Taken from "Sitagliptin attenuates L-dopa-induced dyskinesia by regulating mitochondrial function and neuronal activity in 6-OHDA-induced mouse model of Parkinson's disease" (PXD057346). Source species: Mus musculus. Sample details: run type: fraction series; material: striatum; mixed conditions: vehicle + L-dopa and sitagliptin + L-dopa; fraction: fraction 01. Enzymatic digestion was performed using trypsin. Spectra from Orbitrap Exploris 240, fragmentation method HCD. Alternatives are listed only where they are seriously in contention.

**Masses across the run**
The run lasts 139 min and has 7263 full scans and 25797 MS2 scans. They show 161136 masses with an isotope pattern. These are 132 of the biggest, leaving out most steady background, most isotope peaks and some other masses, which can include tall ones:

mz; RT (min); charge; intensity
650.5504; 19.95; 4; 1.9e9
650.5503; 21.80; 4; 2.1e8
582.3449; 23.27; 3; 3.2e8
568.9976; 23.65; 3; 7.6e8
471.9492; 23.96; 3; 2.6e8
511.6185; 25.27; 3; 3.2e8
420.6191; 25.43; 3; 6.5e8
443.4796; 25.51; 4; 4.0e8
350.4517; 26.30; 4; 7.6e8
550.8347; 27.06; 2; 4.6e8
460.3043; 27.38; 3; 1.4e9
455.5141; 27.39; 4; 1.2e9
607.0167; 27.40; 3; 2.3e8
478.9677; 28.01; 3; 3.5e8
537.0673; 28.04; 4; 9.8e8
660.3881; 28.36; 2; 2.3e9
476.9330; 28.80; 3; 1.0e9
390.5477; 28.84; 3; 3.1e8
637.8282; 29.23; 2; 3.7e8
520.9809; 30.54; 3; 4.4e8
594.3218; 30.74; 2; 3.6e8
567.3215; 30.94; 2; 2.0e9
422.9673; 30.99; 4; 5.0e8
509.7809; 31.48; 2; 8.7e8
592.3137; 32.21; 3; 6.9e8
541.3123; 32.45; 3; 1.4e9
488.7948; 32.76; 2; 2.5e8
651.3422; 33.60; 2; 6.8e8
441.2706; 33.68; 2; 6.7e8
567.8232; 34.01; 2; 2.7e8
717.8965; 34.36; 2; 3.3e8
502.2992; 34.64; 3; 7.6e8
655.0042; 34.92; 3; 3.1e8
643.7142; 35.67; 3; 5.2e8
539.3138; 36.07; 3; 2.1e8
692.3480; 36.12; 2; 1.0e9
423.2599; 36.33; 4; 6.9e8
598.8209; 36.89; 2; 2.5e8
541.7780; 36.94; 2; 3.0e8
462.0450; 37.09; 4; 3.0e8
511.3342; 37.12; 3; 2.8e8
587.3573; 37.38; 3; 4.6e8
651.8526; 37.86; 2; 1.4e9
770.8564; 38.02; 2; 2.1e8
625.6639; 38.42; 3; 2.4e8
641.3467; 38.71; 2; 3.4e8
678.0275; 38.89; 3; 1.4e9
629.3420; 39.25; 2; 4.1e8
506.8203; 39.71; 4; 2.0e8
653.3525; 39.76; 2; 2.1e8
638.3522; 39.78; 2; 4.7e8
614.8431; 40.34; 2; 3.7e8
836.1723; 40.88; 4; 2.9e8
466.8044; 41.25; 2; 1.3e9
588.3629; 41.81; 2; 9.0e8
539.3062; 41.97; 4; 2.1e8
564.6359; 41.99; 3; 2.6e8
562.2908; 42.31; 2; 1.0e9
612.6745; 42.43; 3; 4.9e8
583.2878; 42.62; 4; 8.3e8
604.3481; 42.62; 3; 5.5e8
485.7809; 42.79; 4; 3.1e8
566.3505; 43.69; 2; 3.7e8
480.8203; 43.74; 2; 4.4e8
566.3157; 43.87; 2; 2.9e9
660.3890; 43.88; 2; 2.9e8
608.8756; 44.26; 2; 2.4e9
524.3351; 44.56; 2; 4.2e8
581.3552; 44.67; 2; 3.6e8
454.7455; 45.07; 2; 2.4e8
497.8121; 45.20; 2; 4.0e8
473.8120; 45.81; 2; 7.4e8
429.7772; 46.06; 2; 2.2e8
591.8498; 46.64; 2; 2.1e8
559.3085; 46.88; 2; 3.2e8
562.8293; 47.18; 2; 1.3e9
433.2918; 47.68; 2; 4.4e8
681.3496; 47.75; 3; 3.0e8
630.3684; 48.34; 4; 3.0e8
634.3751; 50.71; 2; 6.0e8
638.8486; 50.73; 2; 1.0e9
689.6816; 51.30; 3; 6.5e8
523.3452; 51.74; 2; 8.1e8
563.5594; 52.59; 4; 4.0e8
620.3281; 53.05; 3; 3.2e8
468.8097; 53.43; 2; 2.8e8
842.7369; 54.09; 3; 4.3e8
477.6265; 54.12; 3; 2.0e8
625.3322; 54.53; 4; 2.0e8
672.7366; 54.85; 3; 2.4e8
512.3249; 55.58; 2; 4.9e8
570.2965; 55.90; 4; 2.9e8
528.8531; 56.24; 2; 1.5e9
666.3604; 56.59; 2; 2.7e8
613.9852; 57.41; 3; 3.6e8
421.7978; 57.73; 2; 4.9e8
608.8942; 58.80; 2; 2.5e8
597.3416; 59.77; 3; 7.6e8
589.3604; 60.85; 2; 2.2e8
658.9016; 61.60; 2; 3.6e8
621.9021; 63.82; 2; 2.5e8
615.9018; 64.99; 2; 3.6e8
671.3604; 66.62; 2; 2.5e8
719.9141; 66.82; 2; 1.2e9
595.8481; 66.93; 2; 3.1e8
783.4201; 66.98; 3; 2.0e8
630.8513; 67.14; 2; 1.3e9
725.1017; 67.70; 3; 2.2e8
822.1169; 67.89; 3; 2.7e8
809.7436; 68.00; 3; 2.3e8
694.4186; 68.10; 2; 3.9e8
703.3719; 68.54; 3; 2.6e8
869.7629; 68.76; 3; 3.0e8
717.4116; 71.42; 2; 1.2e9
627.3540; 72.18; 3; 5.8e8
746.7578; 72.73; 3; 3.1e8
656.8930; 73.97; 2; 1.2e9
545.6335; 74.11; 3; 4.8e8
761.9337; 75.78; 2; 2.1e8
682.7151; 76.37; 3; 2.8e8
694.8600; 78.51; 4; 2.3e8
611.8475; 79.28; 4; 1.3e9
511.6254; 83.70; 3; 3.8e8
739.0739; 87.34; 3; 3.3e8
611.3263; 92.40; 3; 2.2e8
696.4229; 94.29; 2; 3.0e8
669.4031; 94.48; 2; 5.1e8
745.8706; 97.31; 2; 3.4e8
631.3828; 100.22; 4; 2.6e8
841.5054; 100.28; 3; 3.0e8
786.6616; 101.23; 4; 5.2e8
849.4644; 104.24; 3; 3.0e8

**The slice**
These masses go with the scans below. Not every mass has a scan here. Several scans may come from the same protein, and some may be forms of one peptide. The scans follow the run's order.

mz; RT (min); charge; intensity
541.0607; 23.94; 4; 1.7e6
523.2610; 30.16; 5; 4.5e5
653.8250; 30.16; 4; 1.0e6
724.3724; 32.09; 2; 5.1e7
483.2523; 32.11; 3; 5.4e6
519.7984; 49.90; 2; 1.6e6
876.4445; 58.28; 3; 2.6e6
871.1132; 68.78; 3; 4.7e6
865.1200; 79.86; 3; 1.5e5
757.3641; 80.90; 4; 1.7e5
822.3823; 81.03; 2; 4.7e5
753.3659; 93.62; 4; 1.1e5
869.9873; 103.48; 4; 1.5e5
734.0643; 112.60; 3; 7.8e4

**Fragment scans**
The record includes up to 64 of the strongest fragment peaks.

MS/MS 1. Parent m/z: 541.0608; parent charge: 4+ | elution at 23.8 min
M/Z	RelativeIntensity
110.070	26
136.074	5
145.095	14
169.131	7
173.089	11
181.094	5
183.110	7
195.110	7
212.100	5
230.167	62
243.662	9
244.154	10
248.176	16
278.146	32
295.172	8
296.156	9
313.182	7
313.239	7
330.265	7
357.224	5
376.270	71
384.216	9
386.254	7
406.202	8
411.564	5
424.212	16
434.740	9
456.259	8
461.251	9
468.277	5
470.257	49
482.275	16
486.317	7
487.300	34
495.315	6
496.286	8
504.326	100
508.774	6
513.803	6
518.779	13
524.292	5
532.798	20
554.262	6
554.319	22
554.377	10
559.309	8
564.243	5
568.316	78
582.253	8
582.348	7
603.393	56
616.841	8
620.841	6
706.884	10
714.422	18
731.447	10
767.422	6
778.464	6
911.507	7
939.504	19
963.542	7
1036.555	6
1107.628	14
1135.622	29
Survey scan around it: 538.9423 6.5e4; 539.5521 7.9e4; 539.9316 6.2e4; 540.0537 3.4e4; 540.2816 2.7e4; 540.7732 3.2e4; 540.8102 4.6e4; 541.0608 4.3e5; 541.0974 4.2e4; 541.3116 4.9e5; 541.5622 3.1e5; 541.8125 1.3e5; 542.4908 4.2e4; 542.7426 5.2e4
Interpreted peaks: 376.27 y1 | 504.33 y2 | 603.39 y3 | 731.45 y4 | 513.80 y7++ | 173.09 b2 | 582.25 b6 | 939.50 b7 | 470.26 b7++ | 1036.56 b8 | 518.78 b8++ | 1135.62 b9 | 568.32 b9++ | 616.84 b10++ | 411.56 b10+++ | 486.32 y2-H2O | 487.30 y2-NH3 | 244.15 y2-NH3++ | 714.42 y4-NH3 | 212.10 b3-H2O | 564.24 b6-H2O | 461.25 b7-H2O++ | 559.31 b9-H2O++ | 706.88 b12-H2O++ | 145.10 a2 | 554.26 a6 | 911.51 a7 | 1107.63 a9 | 195.11 int. PP | 278.15 int. PPT-H2O | 296.16 int. PPT | 424.21 int. PPTQ | 495.32 int. HK[TMT6plex] | 554.38 int. K[TMT6plex]PV | 582.35 int. SHK[TMT6plex] | 110.07 Imm-H | 230.17 intact tag
Assignment: ATGQSHK[TMT6plex]PVPPTQVQK[TMT6plex] (99%)
From: Calcium-dependent secretion activator 1 (Cadps, Q80TJ1)

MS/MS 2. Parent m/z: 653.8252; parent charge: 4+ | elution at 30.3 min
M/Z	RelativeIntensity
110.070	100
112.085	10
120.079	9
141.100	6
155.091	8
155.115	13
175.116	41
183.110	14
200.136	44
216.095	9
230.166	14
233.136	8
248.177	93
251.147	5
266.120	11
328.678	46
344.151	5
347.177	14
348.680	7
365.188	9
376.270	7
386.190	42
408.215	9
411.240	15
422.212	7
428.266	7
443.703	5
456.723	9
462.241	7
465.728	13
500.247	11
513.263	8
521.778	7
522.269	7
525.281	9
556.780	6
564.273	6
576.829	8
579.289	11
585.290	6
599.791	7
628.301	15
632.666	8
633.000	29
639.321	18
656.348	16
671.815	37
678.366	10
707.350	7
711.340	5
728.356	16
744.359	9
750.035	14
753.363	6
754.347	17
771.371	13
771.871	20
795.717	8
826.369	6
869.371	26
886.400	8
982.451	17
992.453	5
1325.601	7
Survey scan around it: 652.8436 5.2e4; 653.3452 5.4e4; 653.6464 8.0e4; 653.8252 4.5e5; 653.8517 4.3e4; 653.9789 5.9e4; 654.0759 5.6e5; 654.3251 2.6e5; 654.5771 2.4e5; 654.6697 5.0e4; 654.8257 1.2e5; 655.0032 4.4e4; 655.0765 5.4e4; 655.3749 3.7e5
Interpreted peaks: 175.12 y1 | 428.27 y3 | 656.35 y5 | 328.68 y5++ | 771.37 y6 | 386.19 y6++ | 886.40 y7 | 443.70 y7++ | 500.25 y8++ | 564.27 y9++ | 599.79 y10++ | 628.30 y11++ | 671.82 y12++ | 728.36 y13++ | 771.87 y14++ | 462.24 b6++ | 579.29 b8++ | 411.24 y3-NH3 | 525.28 y4-NH3 | 639.32 y5-NH3 | 753.36 y6-H2O | 754.35 y6-NH3 | 869.37 y7-NH3 | 982.45 y8-NH3 | 1325.60 y12-NH3 | 216.10 int. QS | 251.15 int. LH | 266.12 int. HQ | 344.15 int. SGAQ | 110.07 Imm-H | 112.09 Imm-R-NH3 | 120.08 Imm-F | 230.17 intact tag
Assignment: [TMT6plex]-NLHQSNFSLSGAQIDDNNPRR (99%)
From: Dihydropyrimidinase-related protein 1 (Crmp1, P97427)

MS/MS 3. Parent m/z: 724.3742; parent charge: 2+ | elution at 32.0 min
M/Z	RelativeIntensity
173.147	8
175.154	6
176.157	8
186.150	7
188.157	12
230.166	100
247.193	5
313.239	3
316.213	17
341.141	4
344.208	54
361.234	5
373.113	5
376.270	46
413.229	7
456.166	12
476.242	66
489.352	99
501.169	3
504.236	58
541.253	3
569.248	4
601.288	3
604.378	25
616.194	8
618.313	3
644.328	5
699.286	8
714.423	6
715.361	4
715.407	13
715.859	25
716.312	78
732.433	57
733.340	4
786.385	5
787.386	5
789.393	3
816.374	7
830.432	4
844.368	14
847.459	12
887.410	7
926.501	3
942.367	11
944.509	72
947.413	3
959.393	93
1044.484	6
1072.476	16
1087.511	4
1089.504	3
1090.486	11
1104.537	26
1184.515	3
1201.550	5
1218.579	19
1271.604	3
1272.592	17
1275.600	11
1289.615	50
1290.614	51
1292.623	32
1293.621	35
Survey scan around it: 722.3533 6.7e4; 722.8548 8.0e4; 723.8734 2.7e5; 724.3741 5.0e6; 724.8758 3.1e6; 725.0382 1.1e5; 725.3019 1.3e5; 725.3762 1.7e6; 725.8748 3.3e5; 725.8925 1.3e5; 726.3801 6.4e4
Interpreted peaks: 376.27 y1 | 489.35 y2 | 604.38 y3 | 732.43 y4 | 847.46 y5 | 944.51 y6 | 1104.54 y7 | 344.21 b1 | 504.24 b2 | 601.29 b3 | 716.31 b4 | 844.37 b5 | 959.39 b6 | 1072.48 b7 | 714.42 y4-H2O | 715.41 y4-NH3 | 830.43 y5-NH3 | 926.50 y6-H2O | 1087.51 y7-NH3 | 699.29 b4-NH3 | 942.37 b6-NH3 | 316.21 a1 | 476.24 a2 | 816.37 a5 | 1044.48 a7 | 715.36 parent-H2O++ | 715.86 parent-NH3++ | 341.14 int. PDQ | 373.11 int. C[Carbamidomethyl]PD | 456.17 int. PDQD | 501.17 int. C[Carbamidomethyl]PDQ | 569.25 int. PDQDL | 230.17 intact tag
Assignment: [TMT6plex]-NC[Carbamidomethyl]PDQDLK[TMT6plex] (99%)
From: Calcium-dependent secretion activator 1 (Cadps, Q80TJ1)

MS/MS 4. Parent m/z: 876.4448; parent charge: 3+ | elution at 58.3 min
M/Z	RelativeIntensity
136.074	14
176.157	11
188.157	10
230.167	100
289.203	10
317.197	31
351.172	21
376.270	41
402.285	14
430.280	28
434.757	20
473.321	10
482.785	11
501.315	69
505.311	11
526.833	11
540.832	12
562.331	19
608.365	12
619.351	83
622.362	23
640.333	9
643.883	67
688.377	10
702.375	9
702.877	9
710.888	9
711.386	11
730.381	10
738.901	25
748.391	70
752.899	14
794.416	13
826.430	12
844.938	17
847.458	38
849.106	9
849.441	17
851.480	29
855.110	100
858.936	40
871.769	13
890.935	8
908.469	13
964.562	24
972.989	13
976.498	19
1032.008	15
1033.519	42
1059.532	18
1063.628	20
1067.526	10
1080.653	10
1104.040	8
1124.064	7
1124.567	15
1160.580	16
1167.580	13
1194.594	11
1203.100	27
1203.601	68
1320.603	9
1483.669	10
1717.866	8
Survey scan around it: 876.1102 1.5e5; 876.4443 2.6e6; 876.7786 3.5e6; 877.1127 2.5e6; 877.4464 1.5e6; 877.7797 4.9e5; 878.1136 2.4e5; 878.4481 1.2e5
Interpreted peaks: 376.27 y1 | 505.31 y2 | 562.33 y3 | 619.35 y4 | 748.39 y5 | 847.46 y6 | 976.50 y7 | 317.20 b1 | 430.28 b2 | 501.32 b3 | 434.76 b6++ | 1080.65 b8 | 540.83 b8++ | 622.36 b9++ | 702.38 b10++ | 752.90 b11++ | 890.94 b13++ | 730.38 y5-H2O | 1059.53 y8-CH4SO | 1160.58 y9-CH4SO | 1320.60 y10-CH4SO | 1483.67 y11-CH4SO | 851.48 b6-NH3 | 964.56 b7-NH3 | 482.79 b7-NH3++ | 1063.63 b8-NH3 | 289.20 a1 | 402.29 a2 | 473.32 a3 | 855.11 parent-CH4SO+++ | 136.07 Imm-Y | 230.17 intact tag | 702.88 b10++ isotope
Assignment: [TMT6plex]-SLAPNRIVYC[Carbamidomethyl]TM[Oxidation]EVEGGEK[TMT6plex] (99%)
From: Calcium-dependent secretion activator 1 (Cadps, Q80TJ1)

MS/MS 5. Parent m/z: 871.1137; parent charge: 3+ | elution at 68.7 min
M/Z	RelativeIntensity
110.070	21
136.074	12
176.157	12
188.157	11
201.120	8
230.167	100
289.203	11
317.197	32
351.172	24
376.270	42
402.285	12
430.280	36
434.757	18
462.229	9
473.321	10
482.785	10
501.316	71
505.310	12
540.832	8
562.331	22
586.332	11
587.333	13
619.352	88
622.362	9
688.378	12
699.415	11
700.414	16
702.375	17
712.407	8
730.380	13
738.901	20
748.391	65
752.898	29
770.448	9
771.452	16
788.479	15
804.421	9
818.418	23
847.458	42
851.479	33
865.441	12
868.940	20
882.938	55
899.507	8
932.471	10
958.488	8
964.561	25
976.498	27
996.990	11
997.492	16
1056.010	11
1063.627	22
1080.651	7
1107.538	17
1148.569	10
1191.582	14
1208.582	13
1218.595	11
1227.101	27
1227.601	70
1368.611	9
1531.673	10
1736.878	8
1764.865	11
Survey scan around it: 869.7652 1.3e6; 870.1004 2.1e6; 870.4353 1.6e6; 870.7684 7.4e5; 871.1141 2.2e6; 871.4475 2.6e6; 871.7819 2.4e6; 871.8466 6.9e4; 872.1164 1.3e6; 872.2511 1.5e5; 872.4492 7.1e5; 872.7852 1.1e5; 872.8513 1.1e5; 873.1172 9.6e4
Compared with scan 4, the neutral mass is about 15.99 Da lighter. The peaks in common include scan 4's b11++, y1, y2, y3, y4, y5, y6 and y7. Shifted by that mass, divided by the ion's charge: scan 4's b13++ to 882.94.
Interpreted peaks: 376.27 y1 | 505.31 y2 | 562.33 y3 | 619.35 y4 | 748.39 y5 | 847.46 y6 | 976.50 y7 | 1107.54 y8 | 1208.58 y9 | 1368.61 y10 | 1531.67 y11 | 1056.01 y16++ | 317.20 b1 | 430.28 b2 | 501.32 b3 | 712.41 b5 | 434.76 b6++ | 1080.65 b8 | 540.83 b8++ | 622.36 b9++ | 702.38 b10++ | 752.90 b11++ | 818.42 b12++ | 1764.87 b13 | 882.94 b13++ | 932.47 b14++ | 996.99 b15++ | 730.38 y5-H2O | 958.49 y7-H2O | 851.48 b6-NH3 | 964.56 b7-NH3 | 482.79 b7-NH3++ | 1063.63 b8-NH3 | 289.20 a1 | 402.29 a2 | 473.32 a3 | 1736.88 a13 | 865.44 parent-NH3+++ | 136.07 Imm-Y | 230.17 intact tag | 997.49 b15++ isotope
Assignment: [TMT6plex]-SLAPNRIVYC[Carbamidomethyl]TMEVEGGEK[TMT6plex] (99%)
From: Calcium-dependent secretion activator 1 (Cadps, Q80TJ1)

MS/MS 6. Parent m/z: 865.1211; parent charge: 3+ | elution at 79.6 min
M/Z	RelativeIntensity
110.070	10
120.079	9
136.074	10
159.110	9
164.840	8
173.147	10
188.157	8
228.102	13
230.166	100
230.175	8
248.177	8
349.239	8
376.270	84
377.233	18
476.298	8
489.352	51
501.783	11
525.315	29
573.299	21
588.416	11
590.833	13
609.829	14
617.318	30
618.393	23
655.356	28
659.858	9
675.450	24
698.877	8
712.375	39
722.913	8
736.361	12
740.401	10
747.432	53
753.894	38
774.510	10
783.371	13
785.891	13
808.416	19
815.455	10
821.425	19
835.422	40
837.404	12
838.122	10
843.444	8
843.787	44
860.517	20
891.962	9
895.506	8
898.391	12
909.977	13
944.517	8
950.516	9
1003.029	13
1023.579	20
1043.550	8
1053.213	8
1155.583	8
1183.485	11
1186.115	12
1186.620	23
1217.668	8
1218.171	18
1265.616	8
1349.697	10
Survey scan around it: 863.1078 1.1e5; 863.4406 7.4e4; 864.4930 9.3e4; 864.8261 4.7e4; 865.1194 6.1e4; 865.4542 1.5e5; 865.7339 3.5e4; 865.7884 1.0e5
Interpreted peaks: 376.27 y1 | 489.35 y2 | 618.39 y3 | 747.43 y4 | 860.52 y5 | 1023.58 y6 | 377.23 b1 | 476.30 b2 | 525.32 b5++ | 590.83 b6++ | 655.36 b7++ | 712.38 b8++ | 785.89 b9++ | 1349.70 y9-CH4SO | 349.24 a1 | 843.79 parent-CH4SO+++ | 120.08 Imm-F | 136.07 Imm-Y | 230.17 intact tag
Assignment: [TMT6plex]-FVSK[TMT6plex]EMENM[Oxidation]YIEELK[TMT6plex] (99%)
From: Calcium-dependent secretion activator 1 (Cadps, Q80TJ1)

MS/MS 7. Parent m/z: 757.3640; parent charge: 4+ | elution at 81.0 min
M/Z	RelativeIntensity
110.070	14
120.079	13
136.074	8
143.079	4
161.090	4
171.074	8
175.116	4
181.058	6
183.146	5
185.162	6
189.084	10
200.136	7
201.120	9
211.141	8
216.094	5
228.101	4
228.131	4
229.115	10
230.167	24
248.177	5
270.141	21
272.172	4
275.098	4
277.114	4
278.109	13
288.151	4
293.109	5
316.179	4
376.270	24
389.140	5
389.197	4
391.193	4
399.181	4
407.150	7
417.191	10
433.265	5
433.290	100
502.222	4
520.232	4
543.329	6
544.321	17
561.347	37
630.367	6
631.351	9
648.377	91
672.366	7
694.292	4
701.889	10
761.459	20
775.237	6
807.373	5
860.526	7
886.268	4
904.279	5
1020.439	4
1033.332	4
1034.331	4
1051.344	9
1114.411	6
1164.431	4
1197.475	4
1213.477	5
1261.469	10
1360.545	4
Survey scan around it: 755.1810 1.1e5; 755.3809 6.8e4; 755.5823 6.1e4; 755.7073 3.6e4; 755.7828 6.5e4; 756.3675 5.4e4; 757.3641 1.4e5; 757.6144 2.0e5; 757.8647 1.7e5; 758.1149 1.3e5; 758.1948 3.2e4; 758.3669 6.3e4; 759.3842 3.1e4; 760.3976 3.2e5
Interpreted peaks: 376.27 y1 | 433.29 y2 | 561.35 y3 | 648.38 y4 | 761.46 y5 | 860.53 y6 | 189.08 b2 | 288.15 b3 | 417.19 b4 | 694.29 b6 | 807.37 b7 | 544.32 y3-NH3 | 630.37 y4-H2O | 631.35 y4-NH3 | 316.18 y4-NH3++ | 171.07 b2-H2O | 270.14 b3-H2O | 399.18 b4-H2O | 161.09 a2 | 389.20 a4 | 183.15 int. PL-CO | 200.14 int. NI-CO | 201.12 int. TV | 211.14 int. PL | 216.09 int. SQ | 228.13 int. NI | 229.12 int. VE | 275.10 int. EY-H2O | 277.11 int. FE | 278.11 int. YN | 293.11 int. EY | 389.14 int. EYN-H2O | 391.19 int. YNI | 407.15 int. EYN | 520.23 int. EYNI | 110.07 Imm-H | 120.08 Imm-F | 136.07 Imm-Y | 230.17 intact tag
Assignment: STVEYNIFEGM[Oxidation]EC[Carbamidomethyl]HGSPLVVISQGK[TMT6plex] (85%)
From: Dihydropyrimidinase-related protein 1 (Crmp1, P97427)

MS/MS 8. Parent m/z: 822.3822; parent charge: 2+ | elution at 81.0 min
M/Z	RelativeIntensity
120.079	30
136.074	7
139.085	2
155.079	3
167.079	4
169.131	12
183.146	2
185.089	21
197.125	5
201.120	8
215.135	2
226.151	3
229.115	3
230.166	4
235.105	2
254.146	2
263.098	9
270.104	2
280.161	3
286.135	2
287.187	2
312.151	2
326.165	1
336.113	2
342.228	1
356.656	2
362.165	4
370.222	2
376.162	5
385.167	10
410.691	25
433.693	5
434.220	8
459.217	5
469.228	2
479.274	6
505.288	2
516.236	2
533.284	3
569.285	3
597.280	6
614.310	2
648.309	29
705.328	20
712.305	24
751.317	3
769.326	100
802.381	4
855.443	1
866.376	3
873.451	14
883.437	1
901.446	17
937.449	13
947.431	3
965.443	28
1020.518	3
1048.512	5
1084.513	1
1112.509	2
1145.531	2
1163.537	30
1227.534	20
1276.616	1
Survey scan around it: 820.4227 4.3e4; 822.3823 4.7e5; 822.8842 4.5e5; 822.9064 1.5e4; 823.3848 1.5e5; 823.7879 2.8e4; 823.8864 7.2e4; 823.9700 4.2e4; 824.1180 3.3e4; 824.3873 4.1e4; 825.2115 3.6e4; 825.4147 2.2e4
Interpreted peaks: 287.19 b1 | 434.22 b2 | 597.28 b3 | 712.31 b4 | 769.33 b5 | 866.38 b6 | 965.44 b7 | 370.22 b2-CH4SO | 533.28 b3-CH4SO | 648.31 b4-CH4SO | 705.33 b5-CH4SO | 751.32 b5-H2O | 802.38 b6-CH4SO | 901.45 b7-CH4SO | 947.43 b7-H2O | 569.29 a3 | 937.45 a7 | 254.15 int. GPV | 270.10 int. DGP | 326.17 int. EVP | 336.11 int. YDG | 136.07 Imm-Y | 230.17 intact tag
Assignment: [TMT6plex]-GM[Oxidation]YDGPVYEVPAT (99%)
From: Dihydropyrimidinase-related protein 1 (Crmp1, P97427)

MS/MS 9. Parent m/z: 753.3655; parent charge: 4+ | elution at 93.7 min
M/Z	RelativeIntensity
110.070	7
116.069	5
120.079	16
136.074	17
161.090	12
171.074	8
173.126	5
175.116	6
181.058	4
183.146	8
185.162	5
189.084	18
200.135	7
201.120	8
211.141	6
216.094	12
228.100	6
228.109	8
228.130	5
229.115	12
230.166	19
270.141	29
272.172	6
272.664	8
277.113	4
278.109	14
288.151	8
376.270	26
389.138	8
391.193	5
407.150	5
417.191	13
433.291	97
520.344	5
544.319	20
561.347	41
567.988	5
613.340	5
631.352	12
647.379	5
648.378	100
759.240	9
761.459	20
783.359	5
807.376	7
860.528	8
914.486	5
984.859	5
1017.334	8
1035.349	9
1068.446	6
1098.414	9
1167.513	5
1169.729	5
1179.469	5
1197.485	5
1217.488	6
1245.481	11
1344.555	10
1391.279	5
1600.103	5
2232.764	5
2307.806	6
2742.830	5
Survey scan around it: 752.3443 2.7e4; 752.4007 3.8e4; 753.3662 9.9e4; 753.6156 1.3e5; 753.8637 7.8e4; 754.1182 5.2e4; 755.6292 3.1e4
Against scan 7, the neutral mass is about 15.99 Da lighter. The peaks in common include that scan's b4, b7, y1, y2, y3, y4, y5 and y6.
Interpreted peaks: 376.27 y1 | 433.29 y2 | 561.35 y3 | 648.38 y4 | 761.46 y5 | 860.53 y6 | 1169.73 y9 | 189.08 b2 | 288.15 b3 | 417.19 b4 | 807.38 b7 | 544.32 y3-NH3 | 272.66 y3-NH3++ | 631.35 y4-NH3 | 171.07 b2-H2O | 270.14 b3-H2O | 161.09 a2 | 173.13 int. TV-CO | 183.15 int. PL-CO | 200.14 int. NI-CO | 201.12 int. TV | 211.14 int. PL | 216.09 int. SQ | 228.13 int. NI | 229.12 int. VE | 277.11 int. FE | 278.11 int. YN | 389.14 int. EYN-H2O | 391.19 int. YNI | 407.15 int. EYN | 110.07 Imm-H | 120.08 Imm-F | 136.07 Imm-Y | 230.17 intact tag
Assignment: STVEYNIFEGMEC[Carbamidomethyl]HGSPLVVISQGK[TMT6plex] (90%)
From: Dihydropyrimidinase-related protein 1 (Crmp1, P97427)

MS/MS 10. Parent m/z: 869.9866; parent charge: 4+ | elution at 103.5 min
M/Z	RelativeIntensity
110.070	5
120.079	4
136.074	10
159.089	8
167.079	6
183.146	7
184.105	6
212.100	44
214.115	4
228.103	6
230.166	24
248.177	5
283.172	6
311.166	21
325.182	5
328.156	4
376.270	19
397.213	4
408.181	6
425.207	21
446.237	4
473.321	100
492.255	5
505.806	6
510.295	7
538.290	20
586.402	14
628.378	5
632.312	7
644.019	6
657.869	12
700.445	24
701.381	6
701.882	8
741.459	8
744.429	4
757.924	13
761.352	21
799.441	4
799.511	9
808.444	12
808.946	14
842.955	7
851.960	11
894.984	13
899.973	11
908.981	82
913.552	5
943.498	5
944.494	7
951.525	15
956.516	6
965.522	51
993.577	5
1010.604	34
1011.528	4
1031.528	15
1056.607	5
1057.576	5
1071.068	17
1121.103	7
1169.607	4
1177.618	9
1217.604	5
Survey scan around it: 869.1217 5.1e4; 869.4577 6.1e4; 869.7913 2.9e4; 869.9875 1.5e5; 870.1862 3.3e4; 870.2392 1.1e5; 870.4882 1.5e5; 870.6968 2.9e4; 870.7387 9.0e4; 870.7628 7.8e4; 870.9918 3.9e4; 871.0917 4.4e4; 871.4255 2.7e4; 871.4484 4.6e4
Interpreted peaks: 376.27 y1 | 473.32 y2 | 586.40 y3 | 700.45 y4 | 799.51 y5 | 913.55 y6 | 1010.60 y7 | 505.81 y7++ | 446.24 b2 | 632.31 b3 | 761.35 b4 | 657.87 b7++ | 701.38 b8++ | 757.92 b9++ | 808.44 b10++ | 851.96 b11++ | 908.98 b12++ | 965.52 b13++ | 1071.07 b15++ | 1177.62 b17++ | 993.58 y7-NH3 | 799.44 b10-H2O++ | 842.96 b11-H2O++ | 899.97 b12-H2O++ | 956.52 b13-H2O++ | 184.11 int. PN-CO | 212.10 int. PN | 214.12 int. NV | 311.17 int. PNV | 325.18 int. NLP | 328.16 int. NVN | 425.21 int. PNVN | 538.29 int. PNVNL | 159.09 Imm-W | 230.17 intact tag | 701.88 b8++ isotope | 808.95 b10++ isotope
Assignment: [TMT6plex]-ESWEPVK[TMT6plex]SLTSNLPNVNLPNVNLPK[TMT6plex] (99%)
From: Calcium-dependent secretion activator 1 (Cadps, Q80TJ1)

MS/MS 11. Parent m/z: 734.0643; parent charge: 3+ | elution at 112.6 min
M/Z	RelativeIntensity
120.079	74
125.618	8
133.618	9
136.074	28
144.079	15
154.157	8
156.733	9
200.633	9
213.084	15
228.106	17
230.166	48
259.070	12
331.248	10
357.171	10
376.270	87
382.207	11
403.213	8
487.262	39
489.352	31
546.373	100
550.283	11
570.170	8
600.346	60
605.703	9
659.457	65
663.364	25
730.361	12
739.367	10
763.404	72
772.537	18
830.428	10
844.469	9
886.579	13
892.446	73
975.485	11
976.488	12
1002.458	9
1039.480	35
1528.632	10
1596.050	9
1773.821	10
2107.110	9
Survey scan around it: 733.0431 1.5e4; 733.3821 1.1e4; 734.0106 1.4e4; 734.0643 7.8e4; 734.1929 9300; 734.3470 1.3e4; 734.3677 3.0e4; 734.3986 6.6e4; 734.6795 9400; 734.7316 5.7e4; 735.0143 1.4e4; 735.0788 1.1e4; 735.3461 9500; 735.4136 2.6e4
Interpreted peaks: 376.27 y1 | 489.35 y2 | 546.37 y3 | 659.46 y4 | 772.54 y5 | 886.58 y6 | 487.26 b2 | 600.35 b3 | 763.40 b4 | 892.45 b5 | 1039.48 b6 | 975.49 b6-CH4SO | 120.08 Imm-F | 136.07 Imm-Y | 230.17 intact tag | 976.49 b6-CH4SO isotope
Assignment: [TMT6plex]-EQLYEM[Oxidation]FQNILGIK[TMT6plex] (99%)
From: Calcium-dependent secretion activator 1 (Cadps, Q80TJ1)

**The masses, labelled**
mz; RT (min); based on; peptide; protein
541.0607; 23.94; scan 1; ATGQSHK[TMT6plex]PVPPTQVQK[TMT6plex]; Cadps
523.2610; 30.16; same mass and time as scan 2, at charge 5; [TMT6plex]-NLHQSNFSLSGAQIDDNNPRR; Crmp1
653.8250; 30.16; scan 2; [TMT6plex]-NLHQSNFSLSGAQIDDNNPRR; Crmp1
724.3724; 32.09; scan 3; [TMT6plex]-NC[Carbamidomethyl]PDQDLK[TMT6plex]; Cadps
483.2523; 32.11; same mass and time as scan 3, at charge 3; [TMT6plex]-NC[Carbamidomethyl]PDQDLK[TMT6plex]; Cadps
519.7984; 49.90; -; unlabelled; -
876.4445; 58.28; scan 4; [TMT6plex]-SLAPNRIVYC[Carbamidomethyl]TM[Oxidation]EVEGGEK[TMT6plex]; Cadps
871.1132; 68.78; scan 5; [TMT6plex]-SLAPNRIVYC[Carbamidomethyl]TMEVEGGEK[TMT6plex]; Cadps
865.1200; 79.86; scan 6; [TMT6plex]-FVSK[TMT6plex]EMENM[Oxidation]YIEELK[TMT6plex]; Cadps
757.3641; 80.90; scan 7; STVEYNIFEGM[Oxidation]EC[Carbamidomethyl]HGSPLVVISQGK[TMT6plex]; Crmp1
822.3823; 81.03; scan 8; [TMT6plex]-GM[Oxidation]YDGPVYEVPAT; Crmp1
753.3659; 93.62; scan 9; STVEYNIFEGMEC[Carbamidomethyl]HGSPLVVISQGK[TMT6plex]; Crmp1
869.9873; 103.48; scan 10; [TMT6plex]-ESWEPVK[TMT6plex]SLTSNLPNVNLPNVNLPK[TMT6plex]; Cadps
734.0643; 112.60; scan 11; [TMT6plex]-EQLYEM[Oxidation]FQNILGIK[TMT6plex]; Cadps

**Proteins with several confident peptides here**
- Scans 1, 3, 4, 5, 6, 10 and 11: 6 peptides of Calcium-dependent secretion activator 1 (Cadps, Q80TJ1). These scans cover residues 269-282, 328-342, 410-428, 500-507, 620-635 and 1005-1029 of its 1355 residues.
- Scans 2, 7, 8 and 9: 3 peptides of Dihydropyrimidinase-related protein 1 (Crmp1, P97427). These scans cover residues 427-451, 497-509 and 533-553 of its 572 residues.